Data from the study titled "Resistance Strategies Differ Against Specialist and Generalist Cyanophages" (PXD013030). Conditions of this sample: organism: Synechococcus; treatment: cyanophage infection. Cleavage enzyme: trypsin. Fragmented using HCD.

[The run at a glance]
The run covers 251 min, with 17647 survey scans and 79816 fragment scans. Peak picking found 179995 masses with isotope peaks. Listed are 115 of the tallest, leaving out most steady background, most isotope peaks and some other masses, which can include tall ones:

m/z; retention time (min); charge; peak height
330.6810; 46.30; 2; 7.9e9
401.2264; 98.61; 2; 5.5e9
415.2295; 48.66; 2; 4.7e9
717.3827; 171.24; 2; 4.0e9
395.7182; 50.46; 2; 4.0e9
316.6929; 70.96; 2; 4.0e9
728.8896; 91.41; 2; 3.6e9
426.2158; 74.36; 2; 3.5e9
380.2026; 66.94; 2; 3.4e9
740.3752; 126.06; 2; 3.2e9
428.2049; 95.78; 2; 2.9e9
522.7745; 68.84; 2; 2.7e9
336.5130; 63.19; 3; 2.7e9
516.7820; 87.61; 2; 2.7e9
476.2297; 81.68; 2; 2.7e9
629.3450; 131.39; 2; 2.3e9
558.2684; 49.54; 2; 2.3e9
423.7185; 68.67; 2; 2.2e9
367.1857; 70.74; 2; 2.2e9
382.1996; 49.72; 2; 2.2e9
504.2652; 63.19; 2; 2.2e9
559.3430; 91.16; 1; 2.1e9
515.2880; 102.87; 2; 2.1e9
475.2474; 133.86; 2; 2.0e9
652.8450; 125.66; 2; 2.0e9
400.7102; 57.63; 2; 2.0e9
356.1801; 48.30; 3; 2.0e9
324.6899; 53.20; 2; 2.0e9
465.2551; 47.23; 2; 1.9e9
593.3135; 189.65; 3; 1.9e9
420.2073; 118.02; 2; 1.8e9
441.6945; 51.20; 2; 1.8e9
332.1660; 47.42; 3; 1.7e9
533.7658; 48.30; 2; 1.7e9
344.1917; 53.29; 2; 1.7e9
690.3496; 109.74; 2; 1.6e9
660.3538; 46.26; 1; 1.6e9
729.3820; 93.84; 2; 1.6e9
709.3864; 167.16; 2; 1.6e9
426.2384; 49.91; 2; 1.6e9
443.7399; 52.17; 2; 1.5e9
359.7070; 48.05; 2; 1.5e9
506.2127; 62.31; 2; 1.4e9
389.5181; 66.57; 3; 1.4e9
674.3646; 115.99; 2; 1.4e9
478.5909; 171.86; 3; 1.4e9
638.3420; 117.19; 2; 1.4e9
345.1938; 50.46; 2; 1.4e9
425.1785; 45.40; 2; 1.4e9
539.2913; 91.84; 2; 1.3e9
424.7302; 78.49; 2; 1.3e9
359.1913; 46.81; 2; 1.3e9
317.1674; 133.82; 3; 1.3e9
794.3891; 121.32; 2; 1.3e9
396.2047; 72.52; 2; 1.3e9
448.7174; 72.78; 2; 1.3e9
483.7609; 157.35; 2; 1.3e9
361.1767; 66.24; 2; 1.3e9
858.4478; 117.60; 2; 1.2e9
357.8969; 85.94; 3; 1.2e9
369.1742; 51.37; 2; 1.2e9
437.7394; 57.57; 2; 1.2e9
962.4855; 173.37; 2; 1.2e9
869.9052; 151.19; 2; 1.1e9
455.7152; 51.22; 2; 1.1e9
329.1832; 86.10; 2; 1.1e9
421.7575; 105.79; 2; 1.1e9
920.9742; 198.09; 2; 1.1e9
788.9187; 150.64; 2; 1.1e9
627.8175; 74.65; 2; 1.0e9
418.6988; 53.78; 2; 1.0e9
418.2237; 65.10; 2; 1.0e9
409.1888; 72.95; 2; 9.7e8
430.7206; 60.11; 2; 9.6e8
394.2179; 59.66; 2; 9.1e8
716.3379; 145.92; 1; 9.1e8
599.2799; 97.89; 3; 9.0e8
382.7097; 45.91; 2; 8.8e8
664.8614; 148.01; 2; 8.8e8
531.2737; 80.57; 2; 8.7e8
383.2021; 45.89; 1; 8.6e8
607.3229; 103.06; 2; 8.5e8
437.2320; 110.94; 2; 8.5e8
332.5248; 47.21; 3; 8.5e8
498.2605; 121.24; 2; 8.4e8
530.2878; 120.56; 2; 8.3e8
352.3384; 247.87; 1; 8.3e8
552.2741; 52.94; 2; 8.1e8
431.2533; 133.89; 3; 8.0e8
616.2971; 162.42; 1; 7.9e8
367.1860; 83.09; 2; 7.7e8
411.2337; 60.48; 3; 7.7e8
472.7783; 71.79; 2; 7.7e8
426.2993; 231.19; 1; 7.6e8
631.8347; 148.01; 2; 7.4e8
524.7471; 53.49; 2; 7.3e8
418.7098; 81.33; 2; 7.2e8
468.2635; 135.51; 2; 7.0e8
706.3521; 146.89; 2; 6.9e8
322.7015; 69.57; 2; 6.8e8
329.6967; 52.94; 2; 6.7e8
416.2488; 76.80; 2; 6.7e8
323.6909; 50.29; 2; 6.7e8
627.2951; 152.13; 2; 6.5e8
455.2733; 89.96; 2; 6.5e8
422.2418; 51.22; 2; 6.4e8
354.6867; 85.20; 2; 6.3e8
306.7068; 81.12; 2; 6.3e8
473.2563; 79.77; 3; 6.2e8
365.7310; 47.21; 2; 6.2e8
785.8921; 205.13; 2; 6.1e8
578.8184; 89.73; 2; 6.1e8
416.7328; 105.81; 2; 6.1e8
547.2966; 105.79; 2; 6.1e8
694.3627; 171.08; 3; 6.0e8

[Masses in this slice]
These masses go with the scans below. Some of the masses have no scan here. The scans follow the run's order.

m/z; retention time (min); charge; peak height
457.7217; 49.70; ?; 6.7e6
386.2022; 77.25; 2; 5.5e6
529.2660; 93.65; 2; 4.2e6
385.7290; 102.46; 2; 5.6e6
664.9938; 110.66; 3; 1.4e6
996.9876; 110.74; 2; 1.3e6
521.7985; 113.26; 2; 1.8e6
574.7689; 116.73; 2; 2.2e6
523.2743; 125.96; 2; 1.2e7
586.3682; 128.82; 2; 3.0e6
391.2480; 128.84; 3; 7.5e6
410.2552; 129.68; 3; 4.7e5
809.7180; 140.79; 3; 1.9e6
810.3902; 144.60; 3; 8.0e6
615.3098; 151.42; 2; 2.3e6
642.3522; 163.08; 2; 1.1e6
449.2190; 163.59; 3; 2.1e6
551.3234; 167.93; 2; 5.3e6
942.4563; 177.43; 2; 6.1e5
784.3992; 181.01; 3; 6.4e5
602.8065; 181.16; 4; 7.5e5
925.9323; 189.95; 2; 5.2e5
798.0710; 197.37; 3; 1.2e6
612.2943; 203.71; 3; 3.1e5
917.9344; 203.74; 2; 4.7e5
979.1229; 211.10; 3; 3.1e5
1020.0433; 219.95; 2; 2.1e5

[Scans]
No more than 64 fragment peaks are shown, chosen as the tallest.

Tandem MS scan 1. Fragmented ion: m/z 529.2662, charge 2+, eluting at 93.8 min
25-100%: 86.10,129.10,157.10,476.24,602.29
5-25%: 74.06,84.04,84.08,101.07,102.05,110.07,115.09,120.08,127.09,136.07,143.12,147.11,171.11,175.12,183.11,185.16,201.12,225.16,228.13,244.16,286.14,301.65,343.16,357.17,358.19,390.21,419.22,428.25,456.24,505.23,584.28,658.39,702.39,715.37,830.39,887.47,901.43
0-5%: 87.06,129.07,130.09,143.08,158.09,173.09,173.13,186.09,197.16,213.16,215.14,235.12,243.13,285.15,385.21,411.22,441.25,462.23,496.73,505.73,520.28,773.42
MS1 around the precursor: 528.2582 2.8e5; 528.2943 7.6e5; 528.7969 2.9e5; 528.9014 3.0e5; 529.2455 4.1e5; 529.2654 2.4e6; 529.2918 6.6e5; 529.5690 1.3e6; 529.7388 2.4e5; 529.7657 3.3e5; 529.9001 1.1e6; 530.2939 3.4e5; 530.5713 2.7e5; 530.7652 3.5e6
Peak annotations: none made
Best hit: unassigned

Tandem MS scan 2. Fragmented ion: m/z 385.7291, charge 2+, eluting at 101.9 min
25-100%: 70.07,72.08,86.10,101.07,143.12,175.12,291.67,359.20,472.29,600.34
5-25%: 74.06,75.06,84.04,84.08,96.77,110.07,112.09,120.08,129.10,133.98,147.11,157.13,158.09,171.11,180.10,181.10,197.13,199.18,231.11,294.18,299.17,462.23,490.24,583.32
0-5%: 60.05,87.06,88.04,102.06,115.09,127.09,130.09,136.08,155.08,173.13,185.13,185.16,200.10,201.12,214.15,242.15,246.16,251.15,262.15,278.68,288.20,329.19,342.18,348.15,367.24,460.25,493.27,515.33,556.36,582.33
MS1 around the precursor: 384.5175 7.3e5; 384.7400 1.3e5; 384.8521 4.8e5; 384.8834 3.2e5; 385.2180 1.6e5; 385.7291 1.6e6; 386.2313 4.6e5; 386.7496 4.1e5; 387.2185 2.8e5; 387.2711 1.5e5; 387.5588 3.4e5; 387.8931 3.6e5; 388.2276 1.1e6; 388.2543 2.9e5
Peak annotations: 175.12: y1 +R | 262.15: y2 +S | 359.20: y3 +P | 472.29: y4 +L | 600.34: y5 +Q | 171.11: b2 +GI | 299.17: b3 +Q | 158.09: y1-NH3 | 342.18: y3-NH3 | 582.33: y5-H2O | 583.32: y5-NH3 | 291.67: y5-H2O^2+ | 143.12: a2 | 214.15: internal IQ-CO | 242.15: internal IQ | 60.05: immonium S | 70.07: immonium P | 84.04: immonium Q-NH3 | 86.10: immonium L/I | 101.07: immonium Q | 112.09: immonium R-NH3
Best hit: GIQLPSR - firm

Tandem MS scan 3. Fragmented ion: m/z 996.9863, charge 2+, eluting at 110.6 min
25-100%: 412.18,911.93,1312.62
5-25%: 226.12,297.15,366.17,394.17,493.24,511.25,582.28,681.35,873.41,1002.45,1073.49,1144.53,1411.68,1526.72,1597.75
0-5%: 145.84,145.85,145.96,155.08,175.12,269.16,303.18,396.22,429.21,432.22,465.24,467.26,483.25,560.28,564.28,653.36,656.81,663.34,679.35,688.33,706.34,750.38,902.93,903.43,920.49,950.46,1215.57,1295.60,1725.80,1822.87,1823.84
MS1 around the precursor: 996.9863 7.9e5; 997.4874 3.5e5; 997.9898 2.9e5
Peak annotations: 175.12: y1 +R | 303.18: y2 +Q | 432.22: y3 +E | 560.28: y4 +Q | 688.33: y5 +Q | 873.41: y7 +GQ | 1002.45: y8 +E | 1073.49: y9 +A | 1144.53: y10 +A | 1215.57: y11 +A | 1312.62: y12 +P | 656.81: y12^2+ | 1411.68: y13 +V | 706.34: y13^2+ | 1526.72: y14 +D | 1597.75: y15 +A | 1725.80: y17 +GA | 1822.87: y18 +P | 911.93: y18^2+ | 396.22: b5 | 467.26: b6 +A | 582.28: b7 +D | 681.35: b8 +V | 1295.60: y12-NH3 | 902.93: y18-H2O^2+ | 903.43: y18-NH3^2+ | 564.28: b7-H2O | 663.34: b8-H2O | 653.36: a8 | 155.08: internal PG | 226.12: internal PGA | 297.15: internal PGAA | 412.18: internal PGAAD | 511.25: internal PGAADV
Best hit: AVPGAADVPAAAEGQQQEQR - firm

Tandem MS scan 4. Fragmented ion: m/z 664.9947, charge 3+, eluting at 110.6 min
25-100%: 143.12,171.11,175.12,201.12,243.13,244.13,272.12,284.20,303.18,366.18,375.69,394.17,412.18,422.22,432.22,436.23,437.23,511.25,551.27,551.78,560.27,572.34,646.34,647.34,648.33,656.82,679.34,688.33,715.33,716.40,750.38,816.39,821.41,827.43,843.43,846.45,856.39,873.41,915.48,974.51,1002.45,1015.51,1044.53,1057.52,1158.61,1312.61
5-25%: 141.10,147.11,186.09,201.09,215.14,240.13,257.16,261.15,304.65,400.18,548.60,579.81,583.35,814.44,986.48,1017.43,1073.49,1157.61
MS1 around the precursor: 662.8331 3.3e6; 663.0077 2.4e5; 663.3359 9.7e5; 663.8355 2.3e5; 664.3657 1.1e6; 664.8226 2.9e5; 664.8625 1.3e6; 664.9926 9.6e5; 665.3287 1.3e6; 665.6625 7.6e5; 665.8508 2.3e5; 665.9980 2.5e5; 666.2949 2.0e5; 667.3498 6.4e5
Same neutral mass as scan 3, in a different charge state and at about the same time. The peaks in common include scan 3's y3, y4, y5, y7, y8, y9, y12 and y12^2+.
Peak annotations: 175.12: y1 +R | 303.18: y2 +Q | 432.22: y3 +E | 560.27: y4 +Q | 688.33: y5 +Q | 816.39: y6 +Q | 873.41: y7 +G | 1002.45: y8 +E | 1073.49: y9 +A | 1312.61: y12 +PAA | 656.82: y12^2+ | 171.11: b2 +AV | 856.39: y7-NH3 | 143.12: a2 | 240.13: internal PAA | 272.12: internal AAE | 412.18: internal PGAAD | 511.25: internal PGAADV
Best hit: AVPGAADVPAAAEGQQQEQR - firm

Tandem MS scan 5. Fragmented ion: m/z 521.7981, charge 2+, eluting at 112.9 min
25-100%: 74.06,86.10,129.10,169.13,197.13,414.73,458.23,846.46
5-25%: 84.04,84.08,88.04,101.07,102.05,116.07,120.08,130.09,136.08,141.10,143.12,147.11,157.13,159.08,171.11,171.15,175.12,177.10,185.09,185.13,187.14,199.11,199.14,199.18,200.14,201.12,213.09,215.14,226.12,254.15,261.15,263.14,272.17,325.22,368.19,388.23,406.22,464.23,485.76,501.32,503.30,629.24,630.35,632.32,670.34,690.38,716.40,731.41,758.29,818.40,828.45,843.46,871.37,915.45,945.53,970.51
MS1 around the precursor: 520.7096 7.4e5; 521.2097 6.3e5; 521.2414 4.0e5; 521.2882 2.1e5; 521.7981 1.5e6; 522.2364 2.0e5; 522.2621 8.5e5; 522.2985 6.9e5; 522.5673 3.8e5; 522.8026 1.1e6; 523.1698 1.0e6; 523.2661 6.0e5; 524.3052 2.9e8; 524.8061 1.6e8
Peak annotations: 147.11: y1 +K | 690.38: y7 | 846.46: y9 +GV | 945.53: y10 +V | 197.13: b2 +PV | 254.15: b3 +G | 129.10: y1-H2O | 130.09: y1-NH3 | 828.45: y9-H2O | 414.73: y9-H2O^2+ | 169.13: a2 | 74.06: immonium T | 84.04: immonium Q-NH3 | 84.08: immonium K-NH3 | 101.07: immonium Q
Best hit: PVGVGQGTTVK - firm

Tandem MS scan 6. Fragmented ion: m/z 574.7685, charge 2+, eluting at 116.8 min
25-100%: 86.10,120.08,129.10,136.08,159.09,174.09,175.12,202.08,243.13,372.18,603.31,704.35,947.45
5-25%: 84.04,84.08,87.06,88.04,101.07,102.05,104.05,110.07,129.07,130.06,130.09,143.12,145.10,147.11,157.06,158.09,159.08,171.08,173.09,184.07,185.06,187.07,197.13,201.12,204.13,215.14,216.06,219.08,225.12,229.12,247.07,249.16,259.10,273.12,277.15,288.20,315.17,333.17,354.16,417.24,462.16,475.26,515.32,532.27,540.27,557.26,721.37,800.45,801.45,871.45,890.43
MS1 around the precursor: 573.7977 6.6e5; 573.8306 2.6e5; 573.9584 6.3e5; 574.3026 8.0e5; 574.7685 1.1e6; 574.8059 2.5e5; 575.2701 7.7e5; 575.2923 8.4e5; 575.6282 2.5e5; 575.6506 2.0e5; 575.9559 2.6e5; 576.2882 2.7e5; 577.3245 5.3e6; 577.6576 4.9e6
Peak annotations: 175.12: y1 +R | 288.20: y2 +I | 417.24: y3 +E | 532.27: y4 +D | 603.31: y5 +A | 704.35: y6 +T | 890.43: y7 +W | 947.45: y8 +G | 202.08: b2 +NS | 259.10: b3 +G | 158.09: y1-NH3 | 184.07: b2-H2O | 185.06: b2-NH3 | 87.06: a1 | 174.09: a2 | 145.10: internal TA-CO | 159.08: internal AD-CO | 173.09: internal TA | 187.07: internal AD | 215.14: internal EI-CO | 225.12: internal EI-H2O | 243.13: internal EI | 84.04: immonium E-H2O | 86.10: immonium L/I | 88.04: immonium D | 102.05: immonium E | 159.09: immonium W
Best hit: NSGWTADEIR - firm

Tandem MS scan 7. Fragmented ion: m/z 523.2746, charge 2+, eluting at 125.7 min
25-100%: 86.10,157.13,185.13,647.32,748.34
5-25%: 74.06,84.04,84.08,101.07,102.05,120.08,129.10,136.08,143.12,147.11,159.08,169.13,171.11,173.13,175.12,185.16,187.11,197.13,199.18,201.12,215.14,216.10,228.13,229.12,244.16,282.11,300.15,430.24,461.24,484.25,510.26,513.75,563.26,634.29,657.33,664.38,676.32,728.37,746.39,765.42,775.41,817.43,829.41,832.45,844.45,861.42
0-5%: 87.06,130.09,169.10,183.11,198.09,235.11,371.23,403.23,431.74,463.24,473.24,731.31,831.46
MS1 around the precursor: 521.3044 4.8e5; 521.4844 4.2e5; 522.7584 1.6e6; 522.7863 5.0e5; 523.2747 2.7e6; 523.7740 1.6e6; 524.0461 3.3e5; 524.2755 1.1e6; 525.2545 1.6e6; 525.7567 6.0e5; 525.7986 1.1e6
Peak annotations: 175.12: y1 +R | 461.24: y5 | 647.32: y6 +W | 746.39: y7 +V | 817.43: y8 +A | 229.12: b2 +LD | 300.15: b3 +A | 201.12: a2 | 86.10: immonium L/I
Best hit: LDAVWGASAR - firm
Another precursor seems to contribute: QSTAFSFTR (2+), giving 216.10: b2 | 510.26: y4 | 657.33: y5 | 728.37: y6 | 829.41: y7

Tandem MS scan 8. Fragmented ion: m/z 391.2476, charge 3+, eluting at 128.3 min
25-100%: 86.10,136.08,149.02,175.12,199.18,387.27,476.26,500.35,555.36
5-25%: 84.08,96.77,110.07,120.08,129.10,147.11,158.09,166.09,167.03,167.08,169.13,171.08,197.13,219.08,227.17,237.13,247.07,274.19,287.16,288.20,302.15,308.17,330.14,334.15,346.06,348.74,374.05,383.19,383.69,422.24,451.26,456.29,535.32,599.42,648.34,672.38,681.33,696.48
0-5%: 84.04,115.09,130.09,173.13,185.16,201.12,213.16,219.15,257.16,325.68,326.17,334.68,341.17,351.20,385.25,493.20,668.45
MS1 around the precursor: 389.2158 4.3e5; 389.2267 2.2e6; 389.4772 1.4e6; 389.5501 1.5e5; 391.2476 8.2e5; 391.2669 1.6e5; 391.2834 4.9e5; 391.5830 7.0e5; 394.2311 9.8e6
Peak annotations: 175.12: y1 +R | 274.19: y2 +V | 387.27: y3 +L | 500.35: y4 +L | 599.42: y5 +V | 696.48: y6 +P | 348.74: y6^2+ | 237.13: b2 +VH | 308.17: b3 +A | 476.26: b5 +PA | 287.16: b6^2+ +P | 672.38: b7 +V | 158.09: y1-NH3 | 257.16: y2-NH3 | 169.13: internal PV-CO | 185.16: internal VL-CO | 197.13: internal PV | 199.18: internal LL-CO | 213.16: internal VL | 227.17: internal LL | 86.10: immonium L/I | 110.07: immonium H
Best hit: VHAPAPVLLVR - firm

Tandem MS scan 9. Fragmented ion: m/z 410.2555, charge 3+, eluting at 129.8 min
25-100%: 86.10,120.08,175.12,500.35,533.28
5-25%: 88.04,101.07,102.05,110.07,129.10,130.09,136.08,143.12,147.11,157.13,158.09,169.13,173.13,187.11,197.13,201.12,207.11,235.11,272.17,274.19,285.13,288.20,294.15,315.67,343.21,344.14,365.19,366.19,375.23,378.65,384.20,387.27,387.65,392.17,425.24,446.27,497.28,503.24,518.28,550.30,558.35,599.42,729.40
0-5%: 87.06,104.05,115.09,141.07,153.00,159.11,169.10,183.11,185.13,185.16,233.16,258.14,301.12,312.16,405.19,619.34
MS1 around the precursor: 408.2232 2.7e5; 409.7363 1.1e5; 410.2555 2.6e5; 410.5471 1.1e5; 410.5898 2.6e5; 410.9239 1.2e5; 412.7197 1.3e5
Peak annotations: 175.12: y1 +R | 274.19: y2 +V | 387.27: y3 +L | 500.35: y4 +L | 599.42: y5 +V | 294.15: b2 +VH[+57.0215] | 365.19: b3 +A | 533.28: b5 +PA | 315.67: b6^2+ +P | 729.40: b7 +V | 158.09: y1-NH3 | 169.10: internal AP | 169.13: internal PV-CO | 197.13: internal PV | 86.10: immonium L/I | 110.07: immonium H
Best hit: VH[+57.0215]APAPVLLVR - tentative or [+57.0215]-VHAPAPVLLVR - speculative

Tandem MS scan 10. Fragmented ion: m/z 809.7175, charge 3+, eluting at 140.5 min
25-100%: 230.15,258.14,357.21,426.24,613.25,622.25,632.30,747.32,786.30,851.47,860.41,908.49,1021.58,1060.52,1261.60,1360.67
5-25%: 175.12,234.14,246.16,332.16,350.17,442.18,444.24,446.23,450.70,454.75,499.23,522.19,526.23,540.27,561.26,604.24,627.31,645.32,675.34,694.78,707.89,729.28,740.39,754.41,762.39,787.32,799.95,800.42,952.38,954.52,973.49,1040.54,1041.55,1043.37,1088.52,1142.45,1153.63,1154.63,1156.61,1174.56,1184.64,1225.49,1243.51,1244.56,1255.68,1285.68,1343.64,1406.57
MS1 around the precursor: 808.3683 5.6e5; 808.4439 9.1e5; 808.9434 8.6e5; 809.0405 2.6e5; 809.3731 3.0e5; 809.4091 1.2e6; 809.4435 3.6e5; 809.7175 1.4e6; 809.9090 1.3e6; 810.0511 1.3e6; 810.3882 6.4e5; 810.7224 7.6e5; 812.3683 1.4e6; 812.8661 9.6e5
Peak annotations: 754.41: y8 | 851.47: y9 +P | 426.24: y9^2+ | 908.49: y10 +G | 454.75: y10^2+ | 1021.58: y11 +I | 1184.64: y12 +Y | 1285.68: y13 +T | 729.28: b7 | 786.30: b8 +G | 1043.37: b10 +PC[+57.0215] | 1142.45: b11 +V | 1243.51: b12 +T | 1406.57: b13 +Y | 446.23: y10-NH3^2+ | 499.23: b5-H2O | 1225.49: b12-H2O
Best hit: M[+15.9949]AAQVD[-18.0106]DGPC[+57.0215]VTYIGPGGSGHLVK - speculative or M[+15.9949]AAQVDD[-18.0106]GPC[+57.0215]VTYIGPGGSGHLVK - speculative

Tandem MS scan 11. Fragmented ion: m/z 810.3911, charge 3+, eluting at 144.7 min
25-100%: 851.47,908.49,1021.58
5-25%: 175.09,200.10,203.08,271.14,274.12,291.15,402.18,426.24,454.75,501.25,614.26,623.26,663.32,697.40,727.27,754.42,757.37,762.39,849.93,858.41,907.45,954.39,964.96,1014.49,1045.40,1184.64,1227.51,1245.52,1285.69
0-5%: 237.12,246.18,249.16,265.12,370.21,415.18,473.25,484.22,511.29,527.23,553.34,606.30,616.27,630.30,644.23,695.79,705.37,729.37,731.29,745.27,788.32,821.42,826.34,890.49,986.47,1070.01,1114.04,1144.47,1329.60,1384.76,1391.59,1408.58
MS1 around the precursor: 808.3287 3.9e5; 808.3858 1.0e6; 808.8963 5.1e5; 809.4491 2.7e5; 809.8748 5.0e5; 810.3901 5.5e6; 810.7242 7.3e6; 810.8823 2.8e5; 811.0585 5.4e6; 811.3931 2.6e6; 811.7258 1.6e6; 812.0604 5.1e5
Peak annotations: 246.18: y2 +VK | 553.34: y5 +GHL | 697.40: y7 +GS | 754.42: y8 +G | 851.47: y9 +P | 426.24: y9^2+ | 908.49: y10 +G | 454.75: y10^2+ | 1021.58: y11 +I | 511.29: y11^2+ | 1184.64: y12 +Y | 1285.69: y13 +T | 1384.76: y14 +V | 821.42: y16^2+ +PC[+57.0215] | 849.93: y17^2+ +G | 907.45: y18^2+ +D | 964.96: y19^2+ +D | 1014.49: y20^2+ +V | 1114.04: y22^2+ +AQ | 203.08: b2 +MA | 274.12: b3 +A | 402.18: b4 +Q | 501.25: b5 +V | 616.27: b6 +D | 731.29: b7 +D | 788.32: b8 +G | 1045.40: b10 +PC[+57.0215] | 1144.47: b11 +V | 1245.52: b12 +T | 1408.58: b13 +Y | 1070.01: y21-NH3^2+ | 484.22: b5-NH3 | 1227.51: b12-H2O | 175.09: a2 | 473.25: a5 | 200.10: internal AQ | 237.12: internal TY-CO | 265.12: internal TY | 271.14: internal AAQ | 370.21: internal AAQV
Best hit: MAAQVDDGPC[+57.0215]VTYIGPGGSGHLVK - firm

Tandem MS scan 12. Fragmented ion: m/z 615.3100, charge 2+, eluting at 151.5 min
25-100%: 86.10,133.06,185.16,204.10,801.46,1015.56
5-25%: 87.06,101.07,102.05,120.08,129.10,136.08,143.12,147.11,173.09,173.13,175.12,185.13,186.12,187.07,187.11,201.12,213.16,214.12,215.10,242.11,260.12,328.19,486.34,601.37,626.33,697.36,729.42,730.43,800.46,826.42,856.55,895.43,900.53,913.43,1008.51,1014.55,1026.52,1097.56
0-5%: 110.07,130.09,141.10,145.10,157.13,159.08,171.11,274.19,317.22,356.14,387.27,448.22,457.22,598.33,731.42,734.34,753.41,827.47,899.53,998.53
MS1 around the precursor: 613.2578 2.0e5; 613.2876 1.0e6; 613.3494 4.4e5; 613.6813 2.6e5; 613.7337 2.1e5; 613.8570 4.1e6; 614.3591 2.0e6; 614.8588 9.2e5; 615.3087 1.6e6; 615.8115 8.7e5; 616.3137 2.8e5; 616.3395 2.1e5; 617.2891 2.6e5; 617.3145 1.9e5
Peak annotations: 133.06: y1 +N | 204.10: y2 +A | 626.33: b5 | 697.36: b6 +A | 826.42: b7 +E | 913.43: b8 +S | 457.22: b8^2+ | 1026.52: b9 +I | 1097.56: b10 +A | 187.07: y2-NH3 | 734.34: y7-NH3 | 895.43: b8-H2O | 448.22: b8-H2O^2+ | 1008.51: b9-H2O | 598.33: a5 | 998.53: a9 | 86.10: immonium L/I | 87.06: immonium N | 102.05: immonium E | 110.07: immonium H | 120.08: immonium F
Best hit: LLDHFAESIAN - firm

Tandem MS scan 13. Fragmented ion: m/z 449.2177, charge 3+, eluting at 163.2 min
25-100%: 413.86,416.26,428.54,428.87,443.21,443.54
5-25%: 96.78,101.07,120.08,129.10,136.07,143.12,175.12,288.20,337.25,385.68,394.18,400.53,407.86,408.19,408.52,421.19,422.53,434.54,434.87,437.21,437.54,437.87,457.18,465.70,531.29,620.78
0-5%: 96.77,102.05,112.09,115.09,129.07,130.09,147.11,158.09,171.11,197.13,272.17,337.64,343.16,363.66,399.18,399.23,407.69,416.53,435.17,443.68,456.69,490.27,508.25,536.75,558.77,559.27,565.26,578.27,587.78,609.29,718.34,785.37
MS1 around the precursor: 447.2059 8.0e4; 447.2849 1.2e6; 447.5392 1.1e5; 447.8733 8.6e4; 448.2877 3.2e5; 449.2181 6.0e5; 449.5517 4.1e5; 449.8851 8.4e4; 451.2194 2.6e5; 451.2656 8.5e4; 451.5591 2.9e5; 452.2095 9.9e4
Peak annotations: 175.12: y1 +R | 288.20: y2 +L | 416.26: y3 +Q | 508.25: y8^2+ | 558.77: y9^2+ +T | 158.09: y1-NH3 | 399.23: y3-NH3 | 101.07: a1 | 443.21: precursor-H2O^3+ | 443.54: precursor-NH3^3+ | 112.09: immonium R-NH3 | 136.07: immonium Y | 559.27: y9^2+ 13C
Best hit: QTTLGYIDQLR with a calcium ion in place of two protons (+37.947 Da) (unlocalised) - fair

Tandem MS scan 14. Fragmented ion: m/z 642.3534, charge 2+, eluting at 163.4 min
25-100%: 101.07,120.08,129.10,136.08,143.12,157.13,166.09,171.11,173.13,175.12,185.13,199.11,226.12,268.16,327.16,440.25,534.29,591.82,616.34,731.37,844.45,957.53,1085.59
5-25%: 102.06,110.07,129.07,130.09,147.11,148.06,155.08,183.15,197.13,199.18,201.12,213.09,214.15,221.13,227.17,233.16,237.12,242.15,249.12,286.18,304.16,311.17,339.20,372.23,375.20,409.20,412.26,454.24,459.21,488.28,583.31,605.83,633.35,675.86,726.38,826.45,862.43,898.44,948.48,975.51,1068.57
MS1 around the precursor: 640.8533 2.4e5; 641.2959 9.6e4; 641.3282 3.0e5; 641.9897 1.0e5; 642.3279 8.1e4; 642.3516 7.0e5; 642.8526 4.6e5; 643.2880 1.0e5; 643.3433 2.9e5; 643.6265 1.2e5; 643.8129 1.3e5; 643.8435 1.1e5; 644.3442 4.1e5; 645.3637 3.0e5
Peak annotations: 175.12: y1 +R | 304.16: y2 +E | 375.20: y3 +A | 488.28: y4 +L | 616.34: y5 +Q | 731.37: y6 +D | 844.45: y7 +L | 957.53: y8 +L | 1085.59: y9 +Q | 591.82: y10^2+ +P | 199.11: b2 +TP | 327.16: b3 +Q | 440.25: b4 +L | 534.29: y9-H2O^2+ | 583.31: y10-NH3^2+ | 171.11: a2 | 412.26: a4 | 157.13: internal LA-CO | 185.13: internal LA | 199.18: internal LL-CO | 214.15: internal QL-CO | 226.12: internal PQ | 227.17: internal LL | 242.15: internal QL | 339.20: internal PQL | 101.07: immonium Q | 102.06: immonium E
Best hit: TPQLLDQLAER - firm

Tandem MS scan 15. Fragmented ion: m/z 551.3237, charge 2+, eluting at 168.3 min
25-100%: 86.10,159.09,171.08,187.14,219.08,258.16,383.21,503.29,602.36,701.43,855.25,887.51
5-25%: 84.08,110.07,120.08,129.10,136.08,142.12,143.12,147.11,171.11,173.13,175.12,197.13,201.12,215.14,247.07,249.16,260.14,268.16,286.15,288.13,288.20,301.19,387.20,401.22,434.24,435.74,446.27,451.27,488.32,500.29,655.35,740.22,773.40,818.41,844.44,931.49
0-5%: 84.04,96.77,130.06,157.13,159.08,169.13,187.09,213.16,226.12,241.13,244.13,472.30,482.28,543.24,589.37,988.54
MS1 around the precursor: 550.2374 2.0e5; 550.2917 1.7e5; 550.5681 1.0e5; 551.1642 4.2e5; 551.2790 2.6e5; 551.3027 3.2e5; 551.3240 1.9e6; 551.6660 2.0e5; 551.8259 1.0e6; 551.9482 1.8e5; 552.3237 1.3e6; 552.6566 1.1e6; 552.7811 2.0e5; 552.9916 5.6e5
Peak annotations: 175.12: y1 +R | 288.20: y2 +I | 446.27: y4 +SA | 503.29: y5 +G | 602.36: y6 +V | 701.43: y7 +V | 887.51: y8 +W | 215.14: b2 +LT | 401.22: b3 +W | 500.29: b4 +V | 435.74: y8-NH3^2+ | 197.13: b2-H2O | 383.21: b3-H2O | 482.28: b4-H2O | 187.14: a2 | 159.08: internal SA | 226.12: internal VGS-H2O | 244.13: internal VGS | 258.16: internal WV-CO | 260.14: internal TW-CO | 286.15: internal WV | 288.13: internal TW | 387.20: internal TWV | 86.10: immonium L/I | 159.09: immonium W
Best hit: LTWVVGSAIR - firm

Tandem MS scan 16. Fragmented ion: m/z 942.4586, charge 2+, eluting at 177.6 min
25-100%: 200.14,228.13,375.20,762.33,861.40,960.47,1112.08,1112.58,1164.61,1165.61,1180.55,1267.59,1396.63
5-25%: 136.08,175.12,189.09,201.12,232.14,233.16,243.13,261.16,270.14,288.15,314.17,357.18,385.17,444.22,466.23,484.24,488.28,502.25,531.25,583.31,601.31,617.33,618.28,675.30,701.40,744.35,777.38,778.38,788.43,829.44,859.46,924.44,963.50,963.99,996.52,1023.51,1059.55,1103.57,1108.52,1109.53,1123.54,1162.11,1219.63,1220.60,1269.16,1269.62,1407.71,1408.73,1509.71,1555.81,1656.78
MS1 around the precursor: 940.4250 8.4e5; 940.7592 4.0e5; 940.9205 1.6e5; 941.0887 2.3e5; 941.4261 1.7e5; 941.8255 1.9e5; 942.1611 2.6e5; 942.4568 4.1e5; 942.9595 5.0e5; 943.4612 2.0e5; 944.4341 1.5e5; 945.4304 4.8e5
Peak annotations: 175.12: y1 +R | 232.14: y2 +G | 444.22: y4 +PD | 531.25: y5 +S | 618.28: y6 +S | 675.30: y7 +G | 762.33: y8 +S | 861.40: y9 +V | 960.47: y10 +V | 1123.54: y11 +Y | 1180.55: y12 +G | 1267.59: y13 +S | 1396.63: y14 +E | 1509.71: y15 +L | 1656.78: y16 +F | 228.13: b2 +NL | 375.20: b3 +F | 488.28: b4 +L | 617.33: b5 +E | 924.44: b8 +SGY | 1023.51: b9 +V | 200.14: a2 | 233.16: internal LF-CO | 243.13: internal LE | 261.16: internal LF | 136.08: immonium Y
Best hit: NLFLESGYVVSGSSPDGR - firm

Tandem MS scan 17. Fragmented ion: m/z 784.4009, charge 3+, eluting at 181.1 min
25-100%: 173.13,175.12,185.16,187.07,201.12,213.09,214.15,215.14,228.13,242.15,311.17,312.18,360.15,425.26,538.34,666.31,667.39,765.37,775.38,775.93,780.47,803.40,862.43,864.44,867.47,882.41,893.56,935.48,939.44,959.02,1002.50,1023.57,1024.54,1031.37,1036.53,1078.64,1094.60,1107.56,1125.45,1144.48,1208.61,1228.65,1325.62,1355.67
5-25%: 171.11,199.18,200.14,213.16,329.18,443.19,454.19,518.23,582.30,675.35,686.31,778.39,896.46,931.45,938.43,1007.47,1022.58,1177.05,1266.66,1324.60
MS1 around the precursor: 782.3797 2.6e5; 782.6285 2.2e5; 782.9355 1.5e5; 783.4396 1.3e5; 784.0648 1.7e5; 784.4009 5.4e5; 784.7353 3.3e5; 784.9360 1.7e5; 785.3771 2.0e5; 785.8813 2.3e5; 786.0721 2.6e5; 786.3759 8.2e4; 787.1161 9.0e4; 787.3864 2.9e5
Peak annotations: 175.12: y1 +R | 312.18: y2 +H | 425.26: y3 +L | 538.34: y4 +I | 667.39: y5 +E | 780.47: y6 +I | 893.56: y7 +L | 1078.64: y9 +GQ | 959.02: y16^2+ | 187.07: b2 +GE | 1144.48: b10 | 778.39: precursor-NH3^3+
Best hit: GESC[+57.0215]PDKQELQGQLIEILHR at M+1 - firm

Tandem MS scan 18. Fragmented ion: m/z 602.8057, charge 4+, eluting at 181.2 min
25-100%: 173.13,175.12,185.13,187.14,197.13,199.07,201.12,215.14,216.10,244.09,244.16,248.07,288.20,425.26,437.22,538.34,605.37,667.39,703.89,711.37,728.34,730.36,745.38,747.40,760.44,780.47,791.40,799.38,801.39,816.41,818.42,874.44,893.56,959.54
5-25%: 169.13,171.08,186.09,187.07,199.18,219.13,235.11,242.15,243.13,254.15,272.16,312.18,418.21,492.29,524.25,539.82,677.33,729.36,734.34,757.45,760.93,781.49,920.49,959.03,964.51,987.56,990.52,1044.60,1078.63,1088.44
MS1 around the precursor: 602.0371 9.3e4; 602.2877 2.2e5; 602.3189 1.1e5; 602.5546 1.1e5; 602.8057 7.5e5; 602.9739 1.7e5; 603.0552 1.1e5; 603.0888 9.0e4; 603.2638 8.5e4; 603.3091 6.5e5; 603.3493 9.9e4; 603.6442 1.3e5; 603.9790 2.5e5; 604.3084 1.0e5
Peak annotations: 175.12: y1 +R | 312.18: y2 +H | 425.26: y3 +L | 538.34: y4 +I | 667.39: y5 +E | 780.47: y6 +I | 893.56: y7 +L | 1078.63: y9 +GQ | 539.82: y9^2+ | 187.07: b2 +GE
Best hit: GESC[+57.0215]PDK[+58.0055]QELQGQLIEILHR - speculative

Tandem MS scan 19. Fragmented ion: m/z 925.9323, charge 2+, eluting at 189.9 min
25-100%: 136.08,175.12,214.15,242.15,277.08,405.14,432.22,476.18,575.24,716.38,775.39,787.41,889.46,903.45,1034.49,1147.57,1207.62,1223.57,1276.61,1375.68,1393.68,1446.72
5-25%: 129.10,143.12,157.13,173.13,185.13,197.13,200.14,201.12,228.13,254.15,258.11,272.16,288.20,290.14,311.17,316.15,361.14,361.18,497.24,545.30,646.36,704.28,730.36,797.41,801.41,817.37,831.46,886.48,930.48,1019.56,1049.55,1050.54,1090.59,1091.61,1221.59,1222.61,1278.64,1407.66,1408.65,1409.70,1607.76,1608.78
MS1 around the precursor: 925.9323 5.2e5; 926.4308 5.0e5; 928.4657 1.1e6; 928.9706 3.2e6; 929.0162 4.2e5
Peak annotations: 175.12: y1 +R | 290.14: y2 +D | 361.18: y3 +A | 432.22: y4 +A | 545.30: y5 +L | 775.39: y7 +ET | 903.45: y8 +Q | 1034.49: y9 +M | 1147.57: y10 +L | 1276.61: y11 +E | 1375.68: y12 +V | 1446.72: y13 +A | 277.08: b2 +M[+15.9949]E | 405.14: b3 +Q | 476.18: b4 +A | 575.24: b5 +V | 704.28: b6 +E | 817.37: b7 +L | 157.13: internal LA-CO | 185.13: internal LA | 258.11: internal EQ
Best hit: M[+15.9949]EQAVELMQETLAADR - firm

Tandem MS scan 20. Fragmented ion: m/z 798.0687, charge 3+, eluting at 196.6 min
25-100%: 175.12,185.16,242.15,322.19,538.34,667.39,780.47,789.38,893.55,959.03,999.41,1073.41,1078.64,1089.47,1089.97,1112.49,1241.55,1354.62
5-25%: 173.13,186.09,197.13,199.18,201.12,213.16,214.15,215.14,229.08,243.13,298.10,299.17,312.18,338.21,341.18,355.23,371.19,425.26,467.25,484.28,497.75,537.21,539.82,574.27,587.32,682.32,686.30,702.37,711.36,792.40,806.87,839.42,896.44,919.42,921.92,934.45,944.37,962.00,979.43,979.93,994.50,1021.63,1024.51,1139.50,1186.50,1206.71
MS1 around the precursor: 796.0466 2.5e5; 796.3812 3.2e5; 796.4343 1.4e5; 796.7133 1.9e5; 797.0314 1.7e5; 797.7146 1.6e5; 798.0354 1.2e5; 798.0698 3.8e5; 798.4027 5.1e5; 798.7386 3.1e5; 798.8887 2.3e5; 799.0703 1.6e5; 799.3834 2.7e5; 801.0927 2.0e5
Peak annotations: 175.12: y1 +R | 312.18: y2 +H | 425.26: y3 +L | 538.34: y4 +I | 667.39: y5 +E | 780.47: y6 +I | 893.55: y7 +L | 1078.64: y9 +GQ | 539.82: y9^2+ | 1206.71: y10 +Q | 959.03: y16^2+ | 229.08: b2 +[+42.0106]-GE | 944.37: b8 | 1073.41: b9 +E | 537.21: b9^2+ | 1186.50: b10 +L | 686.30: b12^2+ +QG | 806.87: b14^2+ +QL | 298.10: b3-H2O | 919.42: b16-NH3^2+ | 299.17: internal LQG | 341.18: internal PDK | 355.23: internal QLI | 371.19: internal QEL | 484.28: internal QLIE | 711.36: internal PDKQEL
Best hit: [+42.0106]-GESC[+57.0215]PDKQELQGQLIEILHR - firm

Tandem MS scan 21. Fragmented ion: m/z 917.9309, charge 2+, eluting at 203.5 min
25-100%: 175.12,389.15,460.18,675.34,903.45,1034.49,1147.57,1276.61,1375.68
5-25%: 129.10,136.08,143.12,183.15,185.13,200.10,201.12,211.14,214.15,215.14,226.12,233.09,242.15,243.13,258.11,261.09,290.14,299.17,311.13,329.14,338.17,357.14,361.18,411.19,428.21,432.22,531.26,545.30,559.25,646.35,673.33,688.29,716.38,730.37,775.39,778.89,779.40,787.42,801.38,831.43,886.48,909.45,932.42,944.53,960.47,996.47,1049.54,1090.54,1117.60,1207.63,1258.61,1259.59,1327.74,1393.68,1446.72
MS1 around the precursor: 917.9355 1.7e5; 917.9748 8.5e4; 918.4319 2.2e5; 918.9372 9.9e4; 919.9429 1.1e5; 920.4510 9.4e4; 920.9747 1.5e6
Compared with scan 19, the neutral mass is about 16.00 Da lighter. The peaks in common include scan 19's y5, y7, y8, y9, y10, y11, y12 and y13. Shifted by that mass: scan 19's b2 to 261.09, b3 to 389.15, b4 to 460.18, b5 to 559.25, b6 to 688.29.
Peak annotations: 175.12: y1 +R | 290.14: y2 +D | 361.18: y3 +A | 432.22: y4 +A | 545.30: y5 +L | 646.35: y6 +T | 775.39: y7 +E | 903.45: y8 +Q | 1034.49: y9 +M | 1147.57: y10 +L | 1276.61: y11 +E | 1375.68: y12 +V | 1446.72: y13 +A | 261.09: b2 +ME | 389.15: b3 +Q | 460.18: b4 +A | 559.25: b5 +V | 688.29: b6 +E | 801.38: b7 +L | 932.42: b8 +M | 1258.61: y11-H2O | 1259.59: y11-NH3 | 778.89: y14-H2O^2+ | 233.09: a2 | 531.26: a5 | 185.13: internal LA | 200.10: internal QA | 215.14: internal TL | 243.13: internal EL | 258.11: internal EQ | 299.17: internal QAV | 311.13: internal EQA-H2O | 329.14: internal EQA | 428.21: internal EQAV
Best hit: MEQAVELMQETLAADR - firm

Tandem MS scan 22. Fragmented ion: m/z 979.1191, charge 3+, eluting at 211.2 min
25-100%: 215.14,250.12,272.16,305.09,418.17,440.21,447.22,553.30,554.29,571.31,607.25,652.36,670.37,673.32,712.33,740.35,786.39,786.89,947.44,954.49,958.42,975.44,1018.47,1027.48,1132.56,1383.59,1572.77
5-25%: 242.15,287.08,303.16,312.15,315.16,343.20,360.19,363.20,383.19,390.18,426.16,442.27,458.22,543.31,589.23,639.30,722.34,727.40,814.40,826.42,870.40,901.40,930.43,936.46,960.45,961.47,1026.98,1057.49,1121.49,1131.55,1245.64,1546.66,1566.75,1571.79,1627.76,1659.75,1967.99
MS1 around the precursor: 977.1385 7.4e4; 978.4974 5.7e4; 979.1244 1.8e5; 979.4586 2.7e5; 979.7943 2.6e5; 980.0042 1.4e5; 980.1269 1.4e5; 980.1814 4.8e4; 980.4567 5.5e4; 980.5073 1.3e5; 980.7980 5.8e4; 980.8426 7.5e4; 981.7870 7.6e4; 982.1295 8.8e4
Peak annotations: 303.16: y3 +LGN | 360.19: y4 +G | 447.22: y5 +S | 607.25: y6 +C[+57.0215] | 458.22: b5 | 571.31: b6 +L | 670.37: b7 +V | 727.40: b8 +G | 814.40: b17^2+ | 1026.98: b20^2+ +YFD | 589.23: y6-H2O | 312.15: b3-H2O | 383.19: b4-H2O | 440.21: b5-H2O | 553.30: b6-H2O | 652.36: b7-H2O | 242.15: internal AGL | 272.16: internal VTA | 287.08: internal C[+57.0215]SG-H2O | 305.09: internal C[+57.0215]SG | 315.16: internal GKE | 343.20: internal TAGL | 418.17: internal IC[+57.0215]SG | 426.16: internal YFD | 1027.48: b20^2+ 13C
Best hit: EVTAGLVGPDAGKEM[+15.9949]GVYFDYIC[+57.0215]SGLGN - good

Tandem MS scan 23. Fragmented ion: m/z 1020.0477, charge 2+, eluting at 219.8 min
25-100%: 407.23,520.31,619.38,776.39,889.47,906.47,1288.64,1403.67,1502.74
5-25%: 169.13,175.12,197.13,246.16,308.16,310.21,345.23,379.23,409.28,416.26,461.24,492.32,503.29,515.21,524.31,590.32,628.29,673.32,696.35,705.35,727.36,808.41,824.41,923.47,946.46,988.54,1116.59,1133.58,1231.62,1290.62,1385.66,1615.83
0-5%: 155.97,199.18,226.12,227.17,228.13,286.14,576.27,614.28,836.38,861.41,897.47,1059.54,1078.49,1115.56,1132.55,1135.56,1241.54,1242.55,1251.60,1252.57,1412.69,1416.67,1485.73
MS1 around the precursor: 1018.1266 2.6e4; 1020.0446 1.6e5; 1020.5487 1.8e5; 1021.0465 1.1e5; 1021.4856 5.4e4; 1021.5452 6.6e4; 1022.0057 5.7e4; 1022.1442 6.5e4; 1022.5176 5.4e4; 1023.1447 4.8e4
Peak annotations: 175.12: y1 +R | 246.16: y2 +A | 345.23: y3 +V | 416.26: y4 +A | 503.29: y5 +S | 590.32: y6 +S | 705.35: y7 +D | 776.39: y8 +A | 889.47: y9 +I | 988.54: y10 +V | 1116.59: y11 +Q | 1231.62: y12 +D | 1288.64: y13 +G | 1403.67: y14 +D | 1502.74: y15 +V | 1615.83: y16 +L | 808.41: y16^2+ | 906.47: y18^2+ +PV | 228.13: b2 +QV | 923.47: b9 | 1385.66: y14-H2O | 897.47: y18-H2O^2+ | 308.16: b3-NH3 | 407.23: b4-NH3 | 520.31: b5-NH3 | 619.38: b6-NH3 | 1133.58: b11-NH3 | 169.13: internal VP-CO | 197.13: internal VP | 310.21: internal PVL | 409.28: internal VPVL | 524.31: internal PVLVD
Best hit: QVPVLVDGDQVIADSSAVAR - good

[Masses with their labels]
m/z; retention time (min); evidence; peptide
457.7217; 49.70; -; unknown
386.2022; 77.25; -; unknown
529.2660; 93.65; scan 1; unknown
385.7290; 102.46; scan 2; GIQLPSR
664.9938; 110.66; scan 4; AVPGAADVPAAAEGQQQEQR
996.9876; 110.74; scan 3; AVPGAADVPAAAEGQQQEQR
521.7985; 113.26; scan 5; PVGVGQGTTVK
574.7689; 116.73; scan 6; NSGWTADEIR
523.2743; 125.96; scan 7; LDAVWGASAR
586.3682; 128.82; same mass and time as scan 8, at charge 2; VHAPAPVLLVR
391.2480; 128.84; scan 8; VHAPAPVLLVR
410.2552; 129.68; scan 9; VH[+57.0215]APAPVLLVR (only a guess)
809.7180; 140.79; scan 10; M[+15.9949]AAQVD[-18.0106]DGPC[+57.0215]VTYIGPGGSGHLVK (only a guess)
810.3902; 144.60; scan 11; MAAQVDDGPC[+57.0215]VTYIGPGGSGHLVK
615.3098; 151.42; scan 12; LLDHFAESIAN
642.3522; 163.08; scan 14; TPQLLDQLAER
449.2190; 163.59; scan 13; QTTLGYIDQLR with a calcium ion in place of two protons (+37.947 Da); the site is not settled (uncertain)
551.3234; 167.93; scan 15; LTWVVGSAIR
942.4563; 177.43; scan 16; NLFLESGYVVSGSSPDGR
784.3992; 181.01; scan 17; GESC[+57.0215]PDKQELQGQLIEILHR at M+1
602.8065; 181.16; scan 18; GESC[+57.0215]PDK[+58.0055]QELQGQLIEILHR (only a guess)
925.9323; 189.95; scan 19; M[+15.9949]EQAVELMQETLAADR
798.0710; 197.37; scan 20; [+42.0106]-GESC[+57.0215]PDKQELQGQLIEILHR
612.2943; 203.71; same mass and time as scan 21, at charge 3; MEQAVELMQETLAADR
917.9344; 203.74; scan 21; MEQAVELMQETLAADR
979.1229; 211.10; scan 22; EVTAGLVGPDAGKEM[+15.9949]GVYFDYIC[+57.0215]SGLGN
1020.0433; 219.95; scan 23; QVPVLVDGDQVIADSSAVAR